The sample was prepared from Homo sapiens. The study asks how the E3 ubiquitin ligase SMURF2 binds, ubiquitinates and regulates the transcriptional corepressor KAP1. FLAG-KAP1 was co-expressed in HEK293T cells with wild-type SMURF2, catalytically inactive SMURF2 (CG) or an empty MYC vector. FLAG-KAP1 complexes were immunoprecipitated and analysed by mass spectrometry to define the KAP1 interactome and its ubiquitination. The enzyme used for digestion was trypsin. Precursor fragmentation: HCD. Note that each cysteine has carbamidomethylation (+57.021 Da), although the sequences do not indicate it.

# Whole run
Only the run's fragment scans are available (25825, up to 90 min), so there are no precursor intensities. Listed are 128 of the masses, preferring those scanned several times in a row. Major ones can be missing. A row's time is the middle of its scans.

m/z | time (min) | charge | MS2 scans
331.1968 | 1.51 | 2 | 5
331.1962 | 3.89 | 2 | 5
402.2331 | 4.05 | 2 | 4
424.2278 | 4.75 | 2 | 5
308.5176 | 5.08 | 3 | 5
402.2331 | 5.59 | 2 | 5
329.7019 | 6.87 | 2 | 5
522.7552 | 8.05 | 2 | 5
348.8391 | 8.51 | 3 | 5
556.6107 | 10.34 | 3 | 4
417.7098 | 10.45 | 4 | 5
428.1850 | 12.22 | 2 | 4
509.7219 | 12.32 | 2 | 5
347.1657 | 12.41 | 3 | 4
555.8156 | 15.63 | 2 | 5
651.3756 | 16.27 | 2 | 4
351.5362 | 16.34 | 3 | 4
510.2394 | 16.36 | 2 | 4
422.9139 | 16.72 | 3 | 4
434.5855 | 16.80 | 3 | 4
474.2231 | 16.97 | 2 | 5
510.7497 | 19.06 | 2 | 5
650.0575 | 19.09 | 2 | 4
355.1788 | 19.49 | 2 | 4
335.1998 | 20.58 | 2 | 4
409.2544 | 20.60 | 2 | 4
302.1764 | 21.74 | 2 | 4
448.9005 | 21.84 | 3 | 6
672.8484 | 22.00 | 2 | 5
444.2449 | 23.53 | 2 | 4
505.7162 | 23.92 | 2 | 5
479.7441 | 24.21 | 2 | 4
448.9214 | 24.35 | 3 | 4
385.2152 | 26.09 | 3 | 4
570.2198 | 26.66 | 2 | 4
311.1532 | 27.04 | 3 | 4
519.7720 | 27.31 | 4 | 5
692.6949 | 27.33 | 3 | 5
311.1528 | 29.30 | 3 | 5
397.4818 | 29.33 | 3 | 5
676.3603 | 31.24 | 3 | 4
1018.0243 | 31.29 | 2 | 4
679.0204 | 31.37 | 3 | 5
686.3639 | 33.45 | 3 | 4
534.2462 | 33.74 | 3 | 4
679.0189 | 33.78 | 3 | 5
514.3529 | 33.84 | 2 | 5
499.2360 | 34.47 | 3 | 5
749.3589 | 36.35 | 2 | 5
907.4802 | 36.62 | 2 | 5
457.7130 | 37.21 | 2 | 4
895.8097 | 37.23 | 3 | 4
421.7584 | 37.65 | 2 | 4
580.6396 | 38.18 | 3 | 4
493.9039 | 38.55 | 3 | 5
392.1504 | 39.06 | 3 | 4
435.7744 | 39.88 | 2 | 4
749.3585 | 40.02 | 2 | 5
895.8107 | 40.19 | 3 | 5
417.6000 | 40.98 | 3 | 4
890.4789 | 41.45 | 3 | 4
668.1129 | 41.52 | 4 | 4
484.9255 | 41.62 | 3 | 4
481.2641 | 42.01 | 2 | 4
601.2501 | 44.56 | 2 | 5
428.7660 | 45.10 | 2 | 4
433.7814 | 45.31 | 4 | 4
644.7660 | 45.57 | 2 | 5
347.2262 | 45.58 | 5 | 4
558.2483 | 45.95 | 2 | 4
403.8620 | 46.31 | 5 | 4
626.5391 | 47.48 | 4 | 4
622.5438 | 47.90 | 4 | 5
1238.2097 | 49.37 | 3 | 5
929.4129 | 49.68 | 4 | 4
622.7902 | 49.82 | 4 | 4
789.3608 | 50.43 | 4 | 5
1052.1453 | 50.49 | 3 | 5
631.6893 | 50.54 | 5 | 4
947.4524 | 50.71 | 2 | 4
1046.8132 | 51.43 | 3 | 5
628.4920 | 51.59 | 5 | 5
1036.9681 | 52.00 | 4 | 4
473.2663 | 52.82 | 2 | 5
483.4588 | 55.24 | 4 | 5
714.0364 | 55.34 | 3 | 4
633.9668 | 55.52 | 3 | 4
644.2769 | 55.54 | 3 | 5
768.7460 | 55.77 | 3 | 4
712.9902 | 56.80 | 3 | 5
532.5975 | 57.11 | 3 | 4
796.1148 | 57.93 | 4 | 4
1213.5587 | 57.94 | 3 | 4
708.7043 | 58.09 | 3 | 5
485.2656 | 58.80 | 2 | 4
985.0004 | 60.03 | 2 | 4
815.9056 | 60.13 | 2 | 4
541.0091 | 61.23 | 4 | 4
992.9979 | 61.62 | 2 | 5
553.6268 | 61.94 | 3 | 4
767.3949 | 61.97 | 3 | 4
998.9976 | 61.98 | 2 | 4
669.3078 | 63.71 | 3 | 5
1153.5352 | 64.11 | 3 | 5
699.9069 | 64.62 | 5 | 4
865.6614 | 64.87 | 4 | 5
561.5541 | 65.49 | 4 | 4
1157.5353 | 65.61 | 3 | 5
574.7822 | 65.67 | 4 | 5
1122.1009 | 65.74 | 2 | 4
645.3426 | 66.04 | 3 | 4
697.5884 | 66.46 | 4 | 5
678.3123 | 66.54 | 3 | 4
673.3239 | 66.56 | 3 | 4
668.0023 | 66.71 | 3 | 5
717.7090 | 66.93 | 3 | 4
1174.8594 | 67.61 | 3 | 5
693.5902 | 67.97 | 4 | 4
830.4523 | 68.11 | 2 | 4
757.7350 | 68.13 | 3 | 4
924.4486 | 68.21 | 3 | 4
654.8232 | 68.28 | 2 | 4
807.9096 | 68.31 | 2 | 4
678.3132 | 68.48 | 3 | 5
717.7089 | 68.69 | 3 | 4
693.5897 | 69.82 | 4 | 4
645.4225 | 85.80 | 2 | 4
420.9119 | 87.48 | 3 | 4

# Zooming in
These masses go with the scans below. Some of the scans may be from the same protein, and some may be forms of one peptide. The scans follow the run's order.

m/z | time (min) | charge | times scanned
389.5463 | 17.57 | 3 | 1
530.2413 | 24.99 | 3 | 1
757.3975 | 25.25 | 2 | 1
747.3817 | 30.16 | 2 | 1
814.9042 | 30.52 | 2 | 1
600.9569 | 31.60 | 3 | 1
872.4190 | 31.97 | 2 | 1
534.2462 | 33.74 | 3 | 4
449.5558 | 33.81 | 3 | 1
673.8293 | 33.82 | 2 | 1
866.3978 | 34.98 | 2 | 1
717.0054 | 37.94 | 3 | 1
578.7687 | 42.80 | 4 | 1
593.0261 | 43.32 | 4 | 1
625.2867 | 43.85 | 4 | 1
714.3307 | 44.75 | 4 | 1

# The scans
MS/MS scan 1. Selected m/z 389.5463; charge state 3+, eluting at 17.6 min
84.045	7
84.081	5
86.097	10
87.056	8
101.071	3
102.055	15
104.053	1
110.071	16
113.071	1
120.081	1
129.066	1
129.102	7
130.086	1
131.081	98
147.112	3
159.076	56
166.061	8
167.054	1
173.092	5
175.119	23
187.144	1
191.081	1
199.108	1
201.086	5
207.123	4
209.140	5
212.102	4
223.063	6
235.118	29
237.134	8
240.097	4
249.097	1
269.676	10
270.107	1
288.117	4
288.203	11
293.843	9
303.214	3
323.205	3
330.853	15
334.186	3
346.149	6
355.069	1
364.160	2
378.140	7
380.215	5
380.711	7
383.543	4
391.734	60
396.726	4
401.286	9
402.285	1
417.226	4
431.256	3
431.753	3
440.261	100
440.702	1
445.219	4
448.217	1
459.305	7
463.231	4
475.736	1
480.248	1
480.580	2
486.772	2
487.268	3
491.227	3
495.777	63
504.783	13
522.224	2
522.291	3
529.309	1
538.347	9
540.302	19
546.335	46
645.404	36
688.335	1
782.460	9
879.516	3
Candidate sequences:
1. SAEPHVSGVKR: 99%
Fragment assignments: y1 = 175.119; y2 = 303.214; y3 = 402.285; y4 = 459.305; y5 = 546.335; y6 = 645.404; y6++ = 323.205; y7 = 782.460; y7++ = 391.734; y8 = 879.516; y8++ = 440.261; y8+++ = 293.843; y9++ = 504.783; y10++ = 540.302; b2 = 159.076; b3 = 288.117; y5-NH3 = 529.309; y8-H2O++ = 431.256; y9-H2O++ = 495.777; b3-H2O = 270.107; a2 = 131.081; precursor-H2O+++ = 383.543; AE-CO internal = 173.092; AE internal = 201.086; PH-CO internal = 207.123; HV-CO internal = 209.140; PH internal = 235.118; HV internal = 237.134; PHV internal = 334.186; EPH-H2O internal = 346.149; EPH internal = 364.160; EPHV internal = 463.231; Imm-E-H2O = 84.045; Imm-K-NH3 = 84.081; Imm-E = 102.055; Imm-H = 110.071

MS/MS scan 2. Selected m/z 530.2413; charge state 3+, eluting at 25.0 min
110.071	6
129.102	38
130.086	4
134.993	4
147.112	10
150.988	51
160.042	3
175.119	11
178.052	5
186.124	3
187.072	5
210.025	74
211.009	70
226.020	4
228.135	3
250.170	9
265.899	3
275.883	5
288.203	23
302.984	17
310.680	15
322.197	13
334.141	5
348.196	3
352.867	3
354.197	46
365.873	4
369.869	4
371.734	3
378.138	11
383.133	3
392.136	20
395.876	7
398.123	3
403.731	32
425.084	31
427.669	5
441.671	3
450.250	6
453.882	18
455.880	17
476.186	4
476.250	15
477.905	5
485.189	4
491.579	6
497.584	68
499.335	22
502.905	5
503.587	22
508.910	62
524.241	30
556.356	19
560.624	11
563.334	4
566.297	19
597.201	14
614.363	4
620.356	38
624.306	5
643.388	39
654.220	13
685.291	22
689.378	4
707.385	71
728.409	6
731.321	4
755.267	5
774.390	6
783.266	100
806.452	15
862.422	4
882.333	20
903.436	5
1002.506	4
Candidate sequences:
1. SRS[Phospho]GEGEVSGLM[Oxidation]RK: 70%
2. S[Phospho]RSGEGEVSGLM[Oxidation]RK: 25%
Fragment assignments (best match): y1 = 147.112; y3 = 450.250; y4 = 563.334; y5 = 620.356; y5++ = 310.680; y6 = 707.385; y6++ = 354.197; y7 = 806.452; y7++ = 403.731; b5 = 597.201; b6 = 654.220; b7 = 783.266; b7++ = 392.136; b8 = 882.333; b8++ = 441.671; b9++ = 485.189; y1-H2O = 129.102; y1-NH3 = 130.086; y4-CH4SO = 499.335; y5-CH4SO = 556.356; y6-CH4SO = 643.388; y6-H2O = 689.378; y6-CH4SO++ = 322.197; y7-CH4SO++ = 371.734; y12-H3PO4++ = 624.306; b7-H3PO4 = 685.291; b7-H2O++ = 383.133; b9-H2O++ = 476.186; a7 = 755.267; precursor-H3PO4+++ = 497.584; precursor-CH4SO+++ = 508.910; precursor-H2O+++ = 524.241; GE internal = 187.072

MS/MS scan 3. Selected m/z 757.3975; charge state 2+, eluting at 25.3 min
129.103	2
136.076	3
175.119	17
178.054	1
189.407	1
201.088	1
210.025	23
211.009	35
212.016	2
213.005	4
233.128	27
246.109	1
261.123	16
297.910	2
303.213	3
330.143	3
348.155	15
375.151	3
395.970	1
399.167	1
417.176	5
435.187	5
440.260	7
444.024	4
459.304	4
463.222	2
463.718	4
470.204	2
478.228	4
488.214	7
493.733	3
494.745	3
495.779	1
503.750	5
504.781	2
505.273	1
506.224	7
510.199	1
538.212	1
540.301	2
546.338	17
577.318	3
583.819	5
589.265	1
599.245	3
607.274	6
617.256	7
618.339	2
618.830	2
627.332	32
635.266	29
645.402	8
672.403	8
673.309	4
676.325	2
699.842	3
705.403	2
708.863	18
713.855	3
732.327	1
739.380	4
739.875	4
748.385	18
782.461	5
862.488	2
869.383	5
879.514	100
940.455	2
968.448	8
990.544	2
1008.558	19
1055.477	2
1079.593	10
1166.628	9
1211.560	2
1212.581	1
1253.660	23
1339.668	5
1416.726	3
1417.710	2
Against scan 1, the neutral mass is about 347.16 Da heavier. Recurring here: scan 1's y4, y5, y6, y7, y8, y8++, y9++ and y10++. Moved by the same mass: scan 1's b3 to 635.266 (b6 here).
Candidate sequences:
1. PYSSAEPHVSGVKR: 90%
Fragment assignments: y1 = 175.119; y2 = 303.213; y4 = 459.304; y5 = 546.338; y6 = 645.402; y7 = 782.461; y8 = 879.514; y8++ = 440.260; y9 = 1008.558; y9++ = 504.781; y10 = 1079.593; y10++ = 540.301; y11 = 1166.628; y11++ = 583.819; y12 = 1253.660; y12++ = 627.332; y13 = 1416.726; y13++ = 708.863; b2 = 261.123; b3 = 348.155; b4 = 435.187; b5 = 506.224; b6 = 635.266; b8 = 869.383; b9 = 968.448; b10 = 1055.477; b12 = 1211.560; b13 = 1339.668; y8-NH3 = 862.488; y9-H2O = 990.544; y9-H2O++ = 495.779; b3-H2O = 330.143; b4-H2O = 417.176; b5-H2O = 488.214; b6-H2O = 617.256; a2 = 233.128; a5 = 478.228; a6 = 607.274; a9 = 940.455; precursor-H2O++ = 748.385; AE internal = 201.088; SSA internal = 246.109; SSAE internal = 375.151; Imm-Y = 136.076

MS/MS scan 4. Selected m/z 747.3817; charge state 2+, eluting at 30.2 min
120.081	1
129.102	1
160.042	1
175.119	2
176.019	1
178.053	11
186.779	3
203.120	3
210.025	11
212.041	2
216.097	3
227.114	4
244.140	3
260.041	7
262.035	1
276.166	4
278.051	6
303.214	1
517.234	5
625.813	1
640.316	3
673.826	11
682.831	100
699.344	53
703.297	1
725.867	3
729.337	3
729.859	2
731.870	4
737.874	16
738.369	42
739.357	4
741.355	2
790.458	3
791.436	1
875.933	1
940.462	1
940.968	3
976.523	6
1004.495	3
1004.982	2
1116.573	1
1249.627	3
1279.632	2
Candidate sequences:
1. SRSGEGEVSGLMRK selected as M+1: 80%
Fragment assignments: y2 = 303.214; y7 = 790.458; y9 = 976.523; y12 = 1249.627; b2 = 244.140; b5 = 517.234; b7 = 703.297; b13++ = 673.826; y1-H2O = 129.102; b2-NH3 = 227.114; precursor-H2O++ = 737.874; precursor-NH3++ = 738.369

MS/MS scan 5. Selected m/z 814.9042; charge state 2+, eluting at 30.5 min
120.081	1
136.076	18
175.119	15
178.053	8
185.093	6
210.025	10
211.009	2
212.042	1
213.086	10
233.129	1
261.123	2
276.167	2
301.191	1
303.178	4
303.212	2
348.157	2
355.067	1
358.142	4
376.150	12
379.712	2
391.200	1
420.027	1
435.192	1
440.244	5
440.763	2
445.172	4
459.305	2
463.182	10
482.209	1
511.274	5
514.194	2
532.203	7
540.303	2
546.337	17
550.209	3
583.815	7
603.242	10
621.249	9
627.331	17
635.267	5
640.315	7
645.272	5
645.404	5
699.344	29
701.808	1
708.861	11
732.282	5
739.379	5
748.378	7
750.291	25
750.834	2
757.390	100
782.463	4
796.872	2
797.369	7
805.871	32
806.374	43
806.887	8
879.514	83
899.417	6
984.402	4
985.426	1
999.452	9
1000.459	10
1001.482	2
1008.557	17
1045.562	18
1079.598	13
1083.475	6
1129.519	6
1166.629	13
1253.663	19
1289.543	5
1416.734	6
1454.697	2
Against scan 3, the neutral mass is about 115.01 Da heavier. The peaks in common include that scan's y10, y10++, y11, y11++, y12, y12++, y13 and y13++. Moved by the same mass: that scan's b4 to 550.209 (b5 here), b5 to 621.249 (b6 here), b6 to 750.291 (b7 here), b8 to 984.402 (b9 here), b9 to 1083.475 (b10 here).
Candidate sequences:
1. DPYSSAEPHVSGVKR: 99%
Fragment assignments: y1 = 175.119; y2 = 303.212; y4 = 459.305; y5 = 546.337; y6 = 645.404; y7 = 782.463; y8 = 879.514; y9 = 1008.557; y10 = 1079.598; y10++ = 540.303; y11 = 1166.629; y11++ = 583.815; y12 = 1253.663; y12++ = 627.331; y13 = 1416.734; y13++ = 708.861; y14++ = 757.390; b2 = 213.086; b3 = 376.150; b4 = 463.182; b5 = 550.209; b6 = 621.249; b7 = 750.291; b9 = 984.402; b10 = 1083.475; b14 = 1454.697; y14-H2O++ = 748.378; b3-H2O = 358.142; b4-H2O = 445.172; b5-H2O = 532.203; b6-H2O = 603.242; b7-H2O = 732.282; a2 = 185.093; a3 = 348.157; PY-CO internal = 233.129; PY internal = 261.123; PYSSAE internal = 635.267; Imm-Y = 136.076

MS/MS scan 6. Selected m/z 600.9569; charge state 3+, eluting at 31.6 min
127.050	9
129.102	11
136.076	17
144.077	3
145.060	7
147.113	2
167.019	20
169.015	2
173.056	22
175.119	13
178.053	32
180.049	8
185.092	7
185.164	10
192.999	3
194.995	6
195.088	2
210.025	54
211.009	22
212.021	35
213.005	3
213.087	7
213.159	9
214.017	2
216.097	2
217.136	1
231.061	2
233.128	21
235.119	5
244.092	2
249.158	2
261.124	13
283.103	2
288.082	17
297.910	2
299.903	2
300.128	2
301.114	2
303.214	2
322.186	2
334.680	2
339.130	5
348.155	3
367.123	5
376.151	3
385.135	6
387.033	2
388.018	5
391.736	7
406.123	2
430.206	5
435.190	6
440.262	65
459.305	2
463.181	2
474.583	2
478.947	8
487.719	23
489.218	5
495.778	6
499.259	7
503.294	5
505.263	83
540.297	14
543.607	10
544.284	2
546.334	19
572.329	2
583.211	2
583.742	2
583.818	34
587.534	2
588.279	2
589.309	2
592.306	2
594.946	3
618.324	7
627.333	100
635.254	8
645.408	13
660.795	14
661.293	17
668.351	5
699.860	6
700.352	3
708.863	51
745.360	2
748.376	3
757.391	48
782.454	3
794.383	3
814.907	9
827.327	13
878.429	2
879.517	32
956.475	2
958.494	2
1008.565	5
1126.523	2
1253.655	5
Compared with scan 5, the neutral mass is about 172.06 Da heavier. Shared peaks include scan 5's y8, y9, y10++, y11++, y12, y12++, y13++ and y14++. Shifted by that mass: scan 5's b2 to 385.135 (b4 here).
Candidate sequences:
1. GDDPYSSAEPHVSGVKR: 99%
Fragment assignments: y1 = 175.119; y2 = 303.214; y4 = 459.305; y5 = 546.334; y6 = 645.408; y7 = 782.454; y7++ = 391.736; y8 = 879.517; y8++ = 440.262; y9 = 1008.565; y10++ = 540.297; y11++ = 583.818; y12 = 1253.655; y12++ = 627.333; y13++ = 708.863; y14++ = 757.391; y14+++ = 505.263; y15++ = 814.907; y15+++ = 543.607; b2 = 173.056; b3 = 288.082; b4 = 385.135; y9-H2O++ = 495.778; y12-H2O++ = 618.324; y13-H2O++ = 699.860; y13-NH3++ = 700.352; b4-H2O = 367.123; a2 = 145.060; precursor-H2O+++ = 594.946; DP-CO internal = 185.092; DP internal = 213.087; DD internal = 231.061; PY-CO internal = 233.128; PH internal = 235.119; PY internal = 261.124; PYS internal = 348.155; DPY internal = 376.151; PYSS internal = 435.190; DPYS internal = 463.181; Imm-Y = 136.076

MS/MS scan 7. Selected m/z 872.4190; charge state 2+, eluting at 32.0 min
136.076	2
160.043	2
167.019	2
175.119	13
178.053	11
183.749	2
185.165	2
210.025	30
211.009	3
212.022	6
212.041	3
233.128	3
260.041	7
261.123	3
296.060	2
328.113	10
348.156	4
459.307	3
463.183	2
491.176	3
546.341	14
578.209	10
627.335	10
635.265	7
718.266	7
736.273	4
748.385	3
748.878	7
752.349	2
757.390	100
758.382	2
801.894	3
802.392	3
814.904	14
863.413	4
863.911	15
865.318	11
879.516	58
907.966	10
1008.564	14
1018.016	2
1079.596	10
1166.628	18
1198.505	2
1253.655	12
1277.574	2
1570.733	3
Against scan 6, the neutral mass is about 57.03 Da lighter. Shared peaks include scan 6's y4, y5, y8, y9, y12, y12++, y14++ and y15++. Shifted by that mass: scan 6's b4 to 328.113 (b3 here).
Candidate sequences:
1. DDPYSSAEPHVSGVKR: 99%
Fragment assignments: y1 = 175.119; y4 = 459.307; y5 = 546.341; y8 = 879.516; y9 = 1008.564; y10 = 1079.596; y11 = 1166.628; y12 = 1253.655; y12++ = 627.335; y14++ = 757.390; y15++ = 814.904; b3 = 328.113; b4 = 491.176; b5 = 578.209; b7 = 736.273; b8 = 865.318; b11 = 1198.505; y14-H2O++ = 748.385; y14-NH3++ = 748.878; b7-H2O = 718.266; a4 = 463.183; precursor-H2O++ = 863.413; precursor-NH3++ = 863.911; PY-CO internal = 233.128; PY internal = 261.123; PYS internal = 348.156; PYSSAE internal = 635.265; Imm-Y = 136.076

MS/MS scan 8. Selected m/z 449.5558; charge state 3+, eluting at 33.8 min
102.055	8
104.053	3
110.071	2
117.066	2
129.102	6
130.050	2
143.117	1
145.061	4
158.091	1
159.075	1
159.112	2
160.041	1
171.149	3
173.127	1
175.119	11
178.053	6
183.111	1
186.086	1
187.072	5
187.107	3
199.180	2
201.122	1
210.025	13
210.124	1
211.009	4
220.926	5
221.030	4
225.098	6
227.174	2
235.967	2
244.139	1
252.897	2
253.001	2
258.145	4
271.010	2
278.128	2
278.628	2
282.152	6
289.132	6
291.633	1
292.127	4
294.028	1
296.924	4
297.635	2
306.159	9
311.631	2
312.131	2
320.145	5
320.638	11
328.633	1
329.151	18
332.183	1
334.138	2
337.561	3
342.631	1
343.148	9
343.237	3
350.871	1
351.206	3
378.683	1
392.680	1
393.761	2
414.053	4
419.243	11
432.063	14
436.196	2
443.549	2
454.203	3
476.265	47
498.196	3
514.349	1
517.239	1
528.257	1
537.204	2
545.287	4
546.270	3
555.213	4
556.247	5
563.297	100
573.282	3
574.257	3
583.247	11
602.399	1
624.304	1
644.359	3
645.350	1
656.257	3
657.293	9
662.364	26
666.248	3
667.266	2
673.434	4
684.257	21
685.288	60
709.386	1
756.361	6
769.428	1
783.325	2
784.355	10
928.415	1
Candidate sequences: unknown

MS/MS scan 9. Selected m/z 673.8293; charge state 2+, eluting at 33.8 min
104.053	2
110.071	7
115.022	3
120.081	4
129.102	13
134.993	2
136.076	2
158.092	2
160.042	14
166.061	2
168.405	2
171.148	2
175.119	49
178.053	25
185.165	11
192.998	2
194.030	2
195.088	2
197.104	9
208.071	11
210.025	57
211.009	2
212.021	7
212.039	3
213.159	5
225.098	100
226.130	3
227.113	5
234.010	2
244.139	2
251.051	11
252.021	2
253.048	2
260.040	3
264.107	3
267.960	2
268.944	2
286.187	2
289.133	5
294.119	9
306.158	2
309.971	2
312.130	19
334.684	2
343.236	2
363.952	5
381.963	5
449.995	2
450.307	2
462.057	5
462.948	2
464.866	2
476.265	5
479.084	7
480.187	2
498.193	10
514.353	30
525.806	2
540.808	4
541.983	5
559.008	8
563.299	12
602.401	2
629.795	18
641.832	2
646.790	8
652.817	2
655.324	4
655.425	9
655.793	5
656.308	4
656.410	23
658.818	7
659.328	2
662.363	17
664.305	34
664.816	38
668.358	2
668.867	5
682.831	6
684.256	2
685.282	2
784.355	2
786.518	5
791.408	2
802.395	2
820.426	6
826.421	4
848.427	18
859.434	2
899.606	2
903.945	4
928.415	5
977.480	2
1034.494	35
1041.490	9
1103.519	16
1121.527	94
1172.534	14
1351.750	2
Candidate sequences:
1. SRS[Dehydrated]GEGEVSGLMR: 75%
2. S[Dehydrated]RSGEGEVSGLMR: 15%
Fragment assignments (best match): y1 = 175.119; y2 = 306.158; y4 = 476.265; y5 = 563.299; y6 = 662.363; y7 = 791.408; y8 = 848.427; y9 = 977.480; y10 = 1034.494; y11 = 1103.519; b2 = 244.139; b7 = 685.282; b8 = 784.355; b10 = 928.415; b11 = 1041.490; b12 = 1172.534; y1-NH3 = 158.092; y2-NH3 = 289.133; b2-H2O = 226.130; b2-NH3 = 227.113; precursor-H2O++ = 664.816; Imm-M = 104.053

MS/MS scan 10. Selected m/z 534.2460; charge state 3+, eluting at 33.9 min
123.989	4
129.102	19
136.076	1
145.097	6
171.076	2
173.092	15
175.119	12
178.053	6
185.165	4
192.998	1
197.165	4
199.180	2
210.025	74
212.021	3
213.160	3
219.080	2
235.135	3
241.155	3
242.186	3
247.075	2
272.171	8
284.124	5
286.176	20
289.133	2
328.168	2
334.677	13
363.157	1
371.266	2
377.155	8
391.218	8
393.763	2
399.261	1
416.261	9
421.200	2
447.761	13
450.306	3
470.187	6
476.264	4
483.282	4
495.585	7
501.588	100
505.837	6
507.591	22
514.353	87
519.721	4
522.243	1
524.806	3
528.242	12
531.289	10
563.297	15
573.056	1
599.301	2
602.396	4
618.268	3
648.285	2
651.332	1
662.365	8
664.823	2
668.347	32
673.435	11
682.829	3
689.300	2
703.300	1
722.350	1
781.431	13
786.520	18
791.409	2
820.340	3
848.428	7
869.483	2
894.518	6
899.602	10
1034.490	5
Candidate sequences:
1. RSRS[Phospho]GEGEVSGLMR: 60%
2. RS[Phospho]RSGEGEVSGLMR: 35%
Fragment assignments (best match): y1 = 175.119; y4 = 476.264; y5 = 563.297; y6 = 662.365; y7 = 791.409; y8 = 848.428; y10 = 1034.490; b4++ = 284.124; b6++ = 377.155; b8++ = 470.187; b9++ = 519.721; b12++ = 648.285; y2-NH3 = 289.133; b4-H3PO4++ = 235.135; b6-H3PO4++ = 328.168; b8-H3PO4++ = 421.200; b12-H3PO4++ = 599.301; b13-H3PO4++ = 664.823; precursor-H3PO4+++ = 501.588; precursor-H2O+++ = 528.242

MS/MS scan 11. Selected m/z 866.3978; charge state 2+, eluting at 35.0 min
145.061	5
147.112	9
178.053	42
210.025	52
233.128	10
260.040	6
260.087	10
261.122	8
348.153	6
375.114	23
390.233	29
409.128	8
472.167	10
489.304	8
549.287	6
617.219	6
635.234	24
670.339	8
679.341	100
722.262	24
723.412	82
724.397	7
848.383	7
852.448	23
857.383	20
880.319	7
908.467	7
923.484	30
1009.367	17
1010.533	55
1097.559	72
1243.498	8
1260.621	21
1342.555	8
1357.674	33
Candidate sequences:
1. SGDDPYSSAEPHVSGVK: 99%
Fragment assignments: y1 = 147.112; y4 = 390.233; y5 = 489.304; y7 = 723.412; y8 = 852.448; y9 = 923.484; y10 = 1010.533; y11 = 1097.559; y11++ = 549.287; y12 = 1260.621; y13 = 1357.674; y13++ = 679.341; b2 = 145.061; b3 = 260.087; b4 = 375.114; b5 = 472.167; b6 = 635.234; b7 = 722.262; b9 = 880.319; b10 = 1009.367; b12 = 1243.498; b13 = 1342.555; y13-H2O++ = 670.339; b6-H2O = 617.219; precursor-H2O++ = 857.383; PY-CO internal = 233.128; PY internal = 261.122; PYS internal = 348.153

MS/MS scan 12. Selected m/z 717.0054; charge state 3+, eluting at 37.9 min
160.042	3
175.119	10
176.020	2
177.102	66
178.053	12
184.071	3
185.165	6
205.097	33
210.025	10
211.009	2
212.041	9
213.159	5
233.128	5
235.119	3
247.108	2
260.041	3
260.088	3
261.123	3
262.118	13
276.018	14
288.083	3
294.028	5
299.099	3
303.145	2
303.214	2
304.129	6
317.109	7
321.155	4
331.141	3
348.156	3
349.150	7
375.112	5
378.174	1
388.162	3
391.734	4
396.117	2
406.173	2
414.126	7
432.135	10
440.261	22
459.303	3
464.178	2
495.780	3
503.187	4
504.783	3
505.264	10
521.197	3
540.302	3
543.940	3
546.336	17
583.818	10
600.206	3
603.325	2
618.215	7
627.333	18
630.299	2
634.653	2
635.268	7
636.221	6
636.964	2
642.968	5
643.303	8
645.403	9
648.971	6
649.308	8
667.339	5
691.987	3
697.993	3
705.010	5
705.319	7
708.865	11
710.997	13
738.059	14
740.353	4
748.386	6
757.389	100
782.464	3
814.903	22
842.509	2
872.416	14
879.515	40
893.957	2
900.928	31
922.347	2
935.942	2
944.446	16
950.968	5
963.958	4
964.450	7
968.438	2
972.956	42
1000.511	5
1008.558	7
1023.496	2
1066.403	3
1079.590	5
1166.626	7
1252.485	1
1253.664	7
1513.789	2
Compared with scan 6, the neutral mass is about 348.15 Da heavier. Shared peaks include that scan's y9, y10++, y11++, y12, y12++, y13++, y14++ and y15++. Shifted by that mass: that scan's b2 to 521.197 (b6 here), b3 to 636.221 (b7 here).
Candidate sequences:
1. GFGSGDDPYSSAEPHVSGVKR: 99%
Fragment assignments: y1 = 175.119; y2 = 303.214; y4 = 459.303; y5 = 546.336; y6 = 645.403; y7 = 782.464; y7++ = 391.734; y8 = 879.515; y8++ = 440.261; y9 = 1008.558; y9++ = 504.783; y10 = 1079.590; y10++ = 540.302; y11 = 1166.626; y11++ = 583.818; y12 = 1253.664; y12++ = 627.333; y13++ = 708.865; y14++ = 757.389; y15++ = 814.903; y16++ = 872.416; y17++ = 900.928; y18++ = 944.446; y19++ = 972.956; y19+++ = 648.971; y20+++ = 697.993; b2 = 205.097; b3 = 262.118; b4 = 349.150; b5 = 406.173; b6 = 521.197; b7 = 636.221; y9-H2O++ = 495.780; y14-H2O++ = 748.386; y19-H2O++ = 963.958; y19-NH3++ = 964.450; b4-H2O = 331.141; b5-H2O = 388.162; b6-H2O = 503.187; b7-H2O = 618.215; b13-H2O = 1252.485; a2 = 177.102; a4 = 321.155; a5 = 378.174; precursor-H2O+++ = 710.997; PY-CO internal = 233.128; PH internal = 235.119; SGD internal = 260.088; PY internal = 261.123; GDD internal = 288.083; GSGD internal = 317.109; PYS internal = 348.156; SGDD internal = 375.112; PYSSAE internal = 635.268; y19+++ iso1 = 649.308

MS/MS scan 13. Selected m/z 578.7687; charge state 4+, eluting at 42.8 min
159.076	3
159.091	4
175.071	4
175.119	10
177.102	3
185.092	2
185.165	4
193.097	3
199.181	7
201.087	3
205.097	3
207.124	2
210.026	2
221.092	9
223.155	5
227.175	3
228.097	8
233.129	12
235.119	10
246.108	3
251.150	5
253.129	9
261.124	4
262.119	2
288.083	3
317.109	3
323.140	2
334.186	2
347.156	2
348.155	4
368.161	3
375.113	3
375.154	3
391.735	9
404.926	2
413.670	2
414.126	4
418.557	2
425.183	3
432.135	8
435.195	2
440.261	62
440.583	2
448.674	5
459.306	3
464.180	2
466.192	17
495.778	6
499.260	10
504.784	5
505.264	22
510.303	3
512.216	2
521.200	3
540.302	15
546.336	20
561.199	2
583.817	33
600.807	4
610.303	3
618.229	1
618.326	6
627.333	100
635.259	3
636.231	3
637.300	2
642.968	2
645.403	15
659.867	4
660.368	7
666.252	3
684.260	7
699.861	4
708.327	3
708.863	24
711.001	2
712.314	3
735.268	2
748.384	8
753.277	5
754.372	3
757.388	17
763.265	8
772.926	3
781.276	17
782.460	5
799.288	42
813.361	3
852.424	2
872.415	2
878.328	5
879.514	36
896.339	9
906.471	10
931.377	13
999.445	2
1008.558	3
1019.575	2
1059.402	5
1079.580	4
Against scan 12, the neutral mass is about 163.05 Da heavier. The peaks in common include that scan's y9, y9++, y10++, y11++, y12++, y13++, y14++ and y16++. Moved by the same mass: scan 12's b6 to 684.260 (b7 here), b7 to 799.288 (b8 here).
Candidate sequences:
1. YGFGSGDDPYSSAEPHVSGVKR: 99%
Fragment assignments: y1 = 175.119; y4 = 459.306; y5 = 546.336; y6 = 645.403; y7 = 782.460; y7++ = 391.735; y8 = 879.514; y8++ = 440.261; y9 = 1008.558; y9++ = 504.784; y10++ = 540.302; y11++ = 583.817; y12++ = 627.333; y12+++ = 418.557; y13++ = 708.863; y14++ = 757.388; y14+++ = 505.264; y16++ = 872.415; b2 = 221.092; b3 = 368.161; b4 = 425.183; b5 = 512.216; b7 = 684.260; b8 = 799.288; b9 = 896.339; b10 = 1059.402; y9-H2O++ = 495.778; y12-H2O++ = 618.326; y13-H2O++ = 699.861; y14-H2O++ = 748.384; b7-H2O = 666.252; b8-H2O = 781.276; b9-H2O = 878.328; a2 = 193.097; SA internal = 159.076; SS internal = 175.071; GF-CO internal = 177.102; AE internal = 201.087; GF internal = 205.097; PH-CO internal = 207.124; SSA-H2O internal = 228.097; PY-CO internal = 233.129; PH internal = 235.119; SSA internal = 246.108; PY internal = 261.124; GFG internal = 262.119; GDD internal = 288.083; GSGD internal = 317.109; PHV internal = 334.186; PYS internal = 348.155; SGDD internal = 375.113; SSAE internal = 375.154

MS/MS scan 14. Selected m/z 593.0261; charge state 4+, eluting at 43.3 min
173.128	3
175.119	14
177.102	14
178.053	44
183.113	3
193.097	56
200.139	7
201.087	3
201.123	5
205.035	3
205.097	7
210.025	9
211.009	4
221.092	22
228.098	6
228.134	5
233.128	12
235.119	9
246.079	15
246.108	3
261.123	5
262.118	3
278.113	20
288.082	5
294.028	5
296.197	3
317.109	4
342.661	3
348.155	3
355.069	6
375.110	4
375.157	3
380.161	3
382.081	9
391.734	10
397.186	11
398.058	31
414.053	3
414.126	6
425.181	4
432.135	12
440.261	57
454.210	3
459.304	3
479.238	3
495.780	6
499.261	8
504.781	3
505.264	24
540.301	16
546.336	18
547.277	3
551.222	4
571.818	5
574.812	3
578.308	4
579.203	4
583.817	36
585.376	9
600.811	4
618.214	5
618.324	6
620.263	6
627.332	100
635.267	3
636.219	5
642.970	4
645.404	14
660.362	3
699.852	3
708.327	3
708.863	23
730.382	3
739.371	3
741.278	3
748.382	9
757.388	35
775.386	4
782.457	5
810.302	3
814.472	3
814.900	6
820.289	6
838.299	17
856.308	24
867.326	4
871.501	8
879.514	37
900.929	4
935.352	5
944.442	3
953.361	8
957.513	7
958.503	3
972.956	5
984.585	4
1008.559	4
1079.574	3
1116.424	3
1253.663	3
Compared with scan 13, the neutral mass is about 57.03 Da heavier. Recurring here: that scan's y9, y9++, y10++, y11++, y12++, y13++, y14++ and y14+++. Moved by the same mass: that scan's b2 to 278.113 (b3 here), b3 to 425.181 (b4 here), b7 to 741.278 (b8 here), b8 to 856.308 (b9 here), b9 to 953.361 (b10 here).
Candidate sequences:
1. GYGFGSGDDPYSSAEPHVSGVKR: 99%
Fragment assignments: y1 = 175.119; y4 = 459.304; y5 = 546.336; y6 = 645.404; y7 = 782.457; y7++ = 391.734; y8 = 879.514; y8++ = 440.261; y9 = 1008.559; y9++ = 504.781; y10++ = 540.301; y11++ = 583.817; y12 = 1253.663; y12++ = 627.332; y13++ = 708.863; y14++ = 757.388; y14+++ = 505.264; y15++ = 814.900; y17++ = 900.929; y18++ = 944.442; y19++ = 972.956; b2 = 221.092; b3 = 278.113; b4 = 425.181; b8 = 741.278; b9 = 856.308; b10 = 953.361; b11 = 1116.424; y9-H2O++ = 495.780; y11-H2O++ = 574.812; y12-H2O++ = 618.324; y13-H2O++ = 699.852; y14-H2O++ = 748.382; b6-H2O = 551.222; b9-H2O = 838.299; b10-H2O = 935.352; a2 = 193.097; a4 = 397.186; GF-CO internal = 177.102; AE internal = 201.087; GF internal = 205.097; SSA-H2O internal = 228.098; PY-CO internal = 233.128; PH internal = 235.119; SSA internal = 246.108; PY internal = 261.123; GFG internal = 262.118; GDD internal = 288.082; GSGD internal = 317.109; PYS internal = 348.155; PYSSAE internal = 635.267

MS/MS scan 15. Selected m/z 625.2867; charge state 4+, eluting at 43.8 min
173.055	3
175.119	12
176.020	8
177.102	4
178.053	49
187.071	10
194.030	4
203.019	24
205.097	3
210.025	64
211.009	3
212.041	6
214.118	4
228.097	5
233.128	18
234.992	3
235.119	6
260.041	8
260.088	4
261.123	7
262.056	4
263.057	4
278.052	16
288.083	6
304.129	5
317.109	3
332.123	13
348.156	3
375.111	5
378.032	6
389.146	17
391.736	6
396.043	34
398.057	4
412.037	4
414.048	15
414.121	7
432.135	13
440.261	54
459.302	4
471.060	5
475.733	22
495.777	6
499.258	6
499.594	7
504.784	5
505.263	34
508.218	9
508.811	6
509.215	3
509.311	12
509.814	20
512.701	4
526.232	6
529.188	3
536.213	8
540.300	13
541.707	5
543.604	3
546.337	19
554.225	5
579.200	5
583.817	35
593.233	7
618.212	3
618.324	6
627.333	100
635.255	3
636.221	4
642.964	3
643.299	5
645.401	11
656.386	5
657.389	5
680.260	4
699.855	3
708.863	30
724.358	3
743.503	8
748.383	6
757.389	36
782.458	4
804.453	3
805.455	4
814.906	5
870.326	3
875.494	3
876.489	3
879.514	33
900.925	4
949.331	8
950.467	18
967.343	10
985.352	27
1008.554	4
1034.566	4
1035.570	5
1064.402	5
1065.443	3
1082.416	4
Compared with scan 14, the neutral mass is about 129.04 Da heavier. The peaks in common include that scan's y10++, y11++, y12++, y13++, y14++, y14+++, y15++ and y17++. Moved by the same mass: scan 14's b4 to 554.225 (b5 here), b8 to 870.326 (b9 here), b9 to 985.352 (b10 here), b10 to 1082.416 (b11 here).
Candidate sequences:
1. EGYGFGSGDDPYSSAEPHVSGVKR: 99%
Fragment assignments: y1 = 175.119; y4 = 459.302; y5 = 546.337; y6 = 645.401; y7 = 782.458; y7++ = 391.736; y8 = 879.514; y8++ = 440.261; y9 = 1008.554; y9++ = 504.784; y10++ = 540.300; y11++ = 583.817; y12++ = 627.333; y13++ = 708.863; y14++ = 757.389; y14+++ = 505.263; y15++ = 814.906; y15+++ = 543.604; y17++ = 900.925; b2 = 187.071; b5 = 554.225; b9 = 870.326; b10 = 985.352; b11 = 1082.416; y9-H2O++ = 495.777; y12-H2O++ = 618.324; y13-H2O++ = 699.855; y14-H2O++ = 748.383; b3-H2O = 332.123; b4-H2O = 389.146; b5-H2O = 536.213; b6-H2O = 593.233; b7-H2O = 680.260; b10-H2O = 967.343; b11-H2O = 1064.402; a5 = 526.232; GD internal = 173.055; GF-CO internal = 177.102; GF internal = 205.097; PY-CO internal = 233.128; PH internal = 235.119; SGD internal = 260.088; PY internal = 261.123; GDD internal = 288.083; GSGD internal = 317.109; PYS internal = 348.156; SGDD internal = 375.111

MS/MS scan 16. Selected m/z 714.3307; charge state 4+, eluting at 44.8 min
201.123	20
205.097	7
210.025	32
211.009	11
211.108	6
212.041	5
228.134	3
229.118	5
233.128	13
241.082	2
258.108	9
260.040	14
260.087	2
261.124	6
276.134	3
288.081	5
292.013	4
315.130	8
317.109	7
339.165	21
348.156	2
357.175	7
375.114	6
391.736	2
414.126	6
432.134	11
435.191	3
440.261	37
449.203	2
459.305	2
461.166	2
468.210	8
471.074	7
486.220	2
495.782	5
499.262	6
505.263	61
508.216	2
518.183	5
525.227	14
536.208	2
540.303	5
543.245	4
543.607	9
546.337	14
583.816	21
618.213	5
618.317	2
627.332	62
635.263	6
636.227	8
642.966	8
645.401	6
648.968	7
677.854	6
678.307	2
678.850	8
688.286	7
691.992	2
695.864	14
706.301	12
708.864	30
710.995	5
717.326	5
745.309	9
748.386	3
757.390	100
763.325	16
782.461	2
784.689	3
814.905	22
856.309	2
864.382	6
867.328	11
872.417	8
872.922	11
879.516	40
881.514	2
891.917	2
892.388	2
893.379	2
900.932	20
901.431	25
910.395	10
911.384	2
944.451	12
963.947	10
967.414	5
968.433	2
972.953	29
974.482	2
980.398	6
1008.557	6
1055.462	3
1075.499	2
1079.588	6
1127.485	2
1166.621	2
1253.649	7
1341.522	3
Relative to scan 15, the neutral mass is about 356.18 Da heavier. Recurring here: scan 15's y11++, y12++, y13++, y14++, y14+++, y15++, y15+++ and y17++. Moved by the same mass: scan 15's b2 to 543.245 (b5 here), b5 to 910.395 (b8 here), b10 to 1341.522 (b13 here).
Candidate sequences:
1. EVQEGYGFGSGDDPYSSAEPHVSGVKR: 99%
Fragment assignments: y4 = 459.305; y5 = 546.337; y6 = 645.401; y7 = 782.461; y7++ = 391.736; y8 = 879.516; y8++ = 440.261; y9 = 1008.557; y10 = 1079.588; y10++ = 540.303; y11 = 1166.621; y11++ = 583.816; y12 = 1253.649; y12++ = 627.332; y13++ = 708.864; y14++ = 757.390; y14+++ = 505.263; y15++ = 814.905; y15+++ = 543.607; y16++ = 872.417; y17++ = 900.932; y18++ = 944.451; y19++ = 972.953; y19+++ = 648.968; b2 = 229.118; b3 = 357.175; b4 = 486.220; b5 = 543.245; b6 = 706.301; b7 = 763.325; b8 = 910.395; b9 = 967.414; b13 = 1341.522; y9-H2O++ = 495.782; y14-H2O++ = 748.386; y17-H2O++ = 891.917; y19-H2O++ = 963.947; b2-H2O = 211.108; b3-H2O = 339.165; b4-H2O = 468.210; b5-H2O = 525.227; b6-H2O = 688.286; b7-H2O = 745.309; b8-H2O = 892.388; b8-NH3 = 893.379; a2 = 201.123; a6 = 678.307; GF internal = 205.097; VQ internal = 228.134; PY-CO internal = 233.128; QE internal = 258.108; SGD internal = 260.087; PY internal = 261.124; GDD internal = 288.081; QEG internal = 315.130; GSGD internal = 317.109; PYS internal = 348.156; SGDD internal = 375.114; PYSS internal = 435.191; PYSSAE internal = 635.263; y16++ iso1 = 872.922; y17++ iso1 = 901.431

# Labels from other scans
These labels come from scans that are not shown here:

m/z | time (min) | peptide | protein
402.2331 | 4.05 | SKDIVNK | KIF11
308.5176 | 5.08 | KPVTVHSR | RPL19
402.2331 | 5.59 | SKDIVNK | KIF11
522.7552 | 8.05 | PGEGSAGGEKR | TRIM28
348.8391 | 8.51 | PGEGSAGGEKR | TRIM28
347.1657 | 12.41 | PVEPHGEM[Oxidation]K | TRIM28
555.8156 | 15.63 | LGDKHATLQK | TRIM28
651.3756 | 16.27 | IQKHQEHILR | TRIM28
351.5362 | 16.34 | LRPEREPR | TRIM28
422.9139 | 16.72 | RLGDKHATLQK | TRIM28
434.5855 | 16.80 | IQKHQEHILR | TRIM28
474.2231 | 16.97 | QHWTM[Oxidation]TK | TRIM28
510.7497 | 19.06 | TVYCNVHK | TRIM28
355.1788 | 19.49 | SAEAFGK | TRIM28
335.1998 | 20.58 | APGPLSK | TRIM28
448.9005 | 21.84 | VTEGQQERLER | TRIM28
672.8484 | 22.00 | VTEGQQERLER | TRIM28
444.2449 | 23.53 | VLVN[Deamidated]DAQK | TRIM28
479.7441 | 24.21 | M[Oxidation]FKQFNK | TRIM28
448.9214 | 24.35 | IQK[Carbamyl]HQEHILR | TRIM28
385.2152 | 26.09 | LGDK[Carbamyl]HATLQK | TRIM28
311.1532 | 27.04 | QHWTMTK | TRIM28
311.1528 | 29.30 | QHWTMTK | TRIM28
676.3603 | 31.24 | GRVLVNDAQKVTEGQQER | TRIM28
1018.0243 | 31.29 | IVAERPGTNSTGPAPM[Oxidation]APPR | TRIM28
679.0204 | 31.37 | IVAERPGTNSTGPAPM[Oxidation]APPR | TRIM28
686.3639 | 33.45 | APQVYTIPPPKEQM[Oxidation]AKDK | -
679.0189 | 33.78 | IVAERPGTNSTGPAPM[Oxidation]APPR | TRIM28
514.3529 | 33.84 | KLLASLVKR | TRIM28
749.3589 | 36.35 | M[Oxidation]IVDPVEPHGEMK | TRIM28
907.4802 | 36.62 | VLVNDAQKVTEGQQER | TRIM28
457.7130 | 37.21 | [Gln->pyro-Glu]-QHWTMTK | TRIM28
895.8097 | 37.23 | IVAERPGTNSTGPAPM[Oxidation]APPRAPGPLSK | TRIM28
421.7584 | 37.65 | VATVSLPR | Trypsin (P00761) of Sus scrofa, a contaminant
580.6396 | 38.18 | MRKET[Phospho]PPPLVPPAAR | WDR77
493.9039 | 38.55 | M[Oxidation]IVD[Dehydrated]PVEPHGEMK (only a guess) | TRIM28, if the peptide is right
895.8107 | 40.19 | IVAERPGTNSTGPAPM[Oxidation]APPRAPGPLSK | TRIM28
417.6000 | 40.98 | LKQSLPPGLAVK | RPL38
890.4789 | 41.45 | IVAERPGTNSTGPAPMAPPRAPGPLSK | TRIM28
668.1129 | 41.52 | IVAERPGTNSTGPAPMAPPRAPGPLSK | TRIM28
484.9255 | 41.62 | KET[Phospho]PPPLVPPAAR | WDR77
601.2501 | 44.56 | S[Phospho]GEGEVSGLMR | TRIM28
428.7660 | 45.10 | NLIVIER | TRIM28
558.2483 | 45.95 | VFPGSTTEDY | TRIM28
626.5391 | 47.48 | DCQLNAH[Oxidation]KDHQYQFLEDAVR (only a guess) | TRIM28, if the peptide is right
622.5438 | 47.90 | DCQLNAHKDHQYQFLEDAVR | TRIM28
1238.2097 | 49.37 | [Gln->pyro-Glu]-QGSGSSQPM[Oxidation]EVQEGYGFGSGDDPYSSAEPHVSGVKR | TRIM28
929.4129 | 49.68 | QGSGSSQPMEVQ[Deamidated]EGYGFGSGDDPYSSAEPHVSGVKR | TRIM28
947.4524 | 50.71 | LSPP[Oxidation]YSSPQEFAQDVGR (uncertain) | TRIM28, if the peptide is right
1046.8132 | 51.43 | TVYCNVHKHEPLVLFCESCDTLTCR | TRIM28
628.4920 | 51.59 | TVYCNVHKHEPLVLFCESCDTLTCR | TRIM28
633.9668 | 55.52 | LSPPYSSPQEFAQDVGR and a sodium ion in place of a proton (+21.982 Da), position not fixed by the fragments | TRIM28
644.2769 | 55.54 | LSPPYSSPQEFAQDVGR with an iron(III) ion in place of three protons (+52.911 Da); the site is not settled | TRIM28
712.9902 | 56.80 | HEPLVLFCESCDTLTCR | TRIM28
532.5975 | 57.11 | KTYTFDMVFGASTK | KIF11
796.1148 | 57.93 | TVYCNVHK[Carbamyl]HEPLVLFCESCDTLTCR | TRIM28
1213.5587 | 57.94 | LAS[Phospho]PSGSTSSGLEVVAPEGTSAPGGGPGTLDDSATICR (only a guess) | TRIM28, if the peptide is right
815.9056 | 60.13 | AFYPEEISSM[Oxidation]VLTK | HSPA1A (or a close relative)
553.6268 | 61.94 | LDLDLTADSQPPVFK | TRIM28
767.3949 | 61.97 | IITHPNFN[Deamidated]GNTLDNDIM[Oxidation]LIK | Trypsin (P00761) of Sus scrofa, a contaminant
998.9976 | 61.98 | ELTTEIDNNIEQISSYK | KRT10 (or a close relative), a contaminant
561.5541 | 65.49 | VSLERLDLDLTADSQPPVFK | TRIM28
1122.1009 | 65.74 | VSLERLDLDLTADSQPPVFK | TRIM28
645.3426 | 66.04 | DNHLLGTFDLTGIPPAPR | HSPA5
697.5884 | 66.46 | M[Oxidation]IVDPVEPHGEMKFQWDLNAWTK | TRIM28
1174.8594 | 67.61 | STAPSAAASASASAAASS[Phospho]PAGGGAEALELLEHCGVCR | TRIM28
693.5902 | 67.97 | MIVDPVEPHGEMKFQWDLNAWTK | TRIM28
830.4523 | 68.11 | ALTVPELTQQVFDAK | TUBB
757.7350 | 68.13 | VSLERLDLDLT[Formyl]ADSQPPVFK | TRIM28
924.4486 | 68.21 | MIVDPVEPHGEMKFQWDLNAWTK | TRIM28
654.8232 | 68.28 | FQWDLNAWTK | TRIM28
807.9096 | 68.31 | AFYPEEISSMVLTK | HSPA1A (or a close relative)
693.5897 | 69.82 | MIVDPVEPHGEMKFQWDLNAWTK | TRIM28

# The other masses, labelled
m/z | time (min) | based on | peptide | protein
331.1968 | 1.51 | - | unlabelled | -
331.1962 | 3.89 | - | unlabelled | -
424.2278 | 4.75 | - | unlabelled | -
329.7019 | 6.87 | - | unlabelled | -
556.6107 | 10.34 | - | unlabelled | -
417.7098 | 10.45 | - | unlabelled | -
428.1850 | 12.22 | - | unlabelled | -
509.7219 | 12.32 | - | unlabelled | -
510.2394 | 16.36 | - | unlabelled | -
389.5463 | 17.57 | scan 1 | SAEPHVSGVKR | TRIM28
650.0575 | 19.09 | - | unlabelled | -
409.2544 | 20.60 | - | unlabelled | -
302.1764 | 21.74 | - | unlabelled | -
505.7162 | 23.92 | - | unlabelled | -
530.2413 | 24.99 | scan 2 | SRS[Phospho]GEGEVSGLM[Oxidation]RK (site uncertain) | TRIM28
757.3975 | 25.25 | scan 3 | PYSSAEPHVSGVKR | TRIM28
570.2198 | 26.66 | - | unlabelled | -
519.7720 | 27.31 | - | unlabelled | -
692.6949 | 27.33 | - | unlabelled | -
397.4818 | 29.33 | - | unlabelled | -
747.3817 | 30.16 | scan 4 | SRSGEGEVSGLMRK selected as M+1 (uncertain) | TRIM28, if the peptide is right
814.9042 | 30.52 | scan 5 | DPYSSAEPHVSGVKR | TRIM28
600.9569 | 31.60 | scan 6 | GDDPYSSAEPHVSGVKR | TRIM28
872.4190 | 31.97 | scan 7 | DDPYSSAEPHVSGVKR | TRIM28
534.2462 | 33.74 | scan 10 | RSRS[Phospho]GEGEVSGLMR (site uncertain) | TRIM28
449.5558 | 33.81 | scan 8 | unlabelled | -
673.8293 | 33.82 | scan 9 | SRS[Dehydrated]GEGEVSGLMR (site uncertain) | TRIM28
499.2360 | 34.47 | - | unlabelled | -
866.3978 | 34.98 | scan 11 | SGDDPYSSAEPHVSGVK | TRIM28
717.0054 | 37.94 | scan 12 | GFGSGDDPYSSAEPHVSGVKR | TRIM28
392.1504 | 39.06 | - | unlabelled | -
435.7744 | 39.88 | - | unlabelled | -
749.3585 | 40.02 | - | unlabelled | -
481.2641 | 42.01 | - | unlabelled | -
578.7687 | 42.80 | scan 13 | YGFGSGDDPYSSAEPHVSGVKR | TRIM28
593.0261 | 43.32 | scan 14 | GYGFGSGDDPYSSAEPHVSGVKR | TRIM28
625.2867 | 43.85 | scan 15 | EGYGFGSGDDPYSSAEPHVSGVKR | TRIM28
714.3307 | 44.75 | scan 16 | EVQEGYGFGSGDDPYSSAEPHVSGVKR | TRIM28
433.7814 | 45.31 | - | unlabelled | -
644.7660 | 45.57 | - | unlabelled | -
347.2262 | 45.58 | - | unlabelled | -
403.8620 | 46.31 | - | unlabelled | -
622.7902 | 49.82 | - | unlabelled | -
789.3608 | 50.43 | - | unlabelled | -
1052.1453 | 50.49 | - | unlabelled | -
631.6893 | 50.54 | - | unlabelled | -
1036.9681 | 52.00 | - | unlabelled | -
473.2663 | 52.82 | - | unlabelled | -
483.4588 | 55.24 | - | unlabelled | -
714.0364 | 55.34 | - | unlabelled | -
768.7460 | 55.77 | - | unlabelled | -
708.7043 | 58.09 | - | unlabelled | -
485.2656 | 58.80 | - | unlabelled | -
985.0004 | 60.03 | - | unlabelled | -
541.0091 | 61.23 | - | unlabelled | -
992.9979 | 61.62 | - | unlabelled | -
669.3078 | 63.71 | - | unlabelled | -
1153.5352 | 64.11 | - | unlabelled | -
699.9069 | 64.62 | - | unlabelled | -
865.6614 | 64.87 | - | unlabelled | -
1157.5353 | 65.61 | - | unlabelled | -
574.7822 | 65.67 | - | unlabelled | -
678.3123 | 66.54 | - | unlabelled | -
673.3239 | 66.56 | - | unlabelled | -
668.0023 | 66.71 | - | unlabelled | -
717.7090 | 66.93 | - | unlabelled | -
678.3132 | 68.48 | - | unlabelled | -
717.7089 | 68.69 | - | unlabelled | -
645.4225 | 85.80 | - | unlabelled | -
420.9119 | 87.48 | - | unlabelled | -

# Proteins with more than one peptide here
- Scans 1, 2, 3, 5, 6, 7, 9, 10, 11, 12, 13, 14, 15 and 16: 14 peptides of Transcription intermediary factor 1-beta (TRIM28, Q13263). These scans cover residues 444-484 of its 835 residues. Scan 4 may belong here too.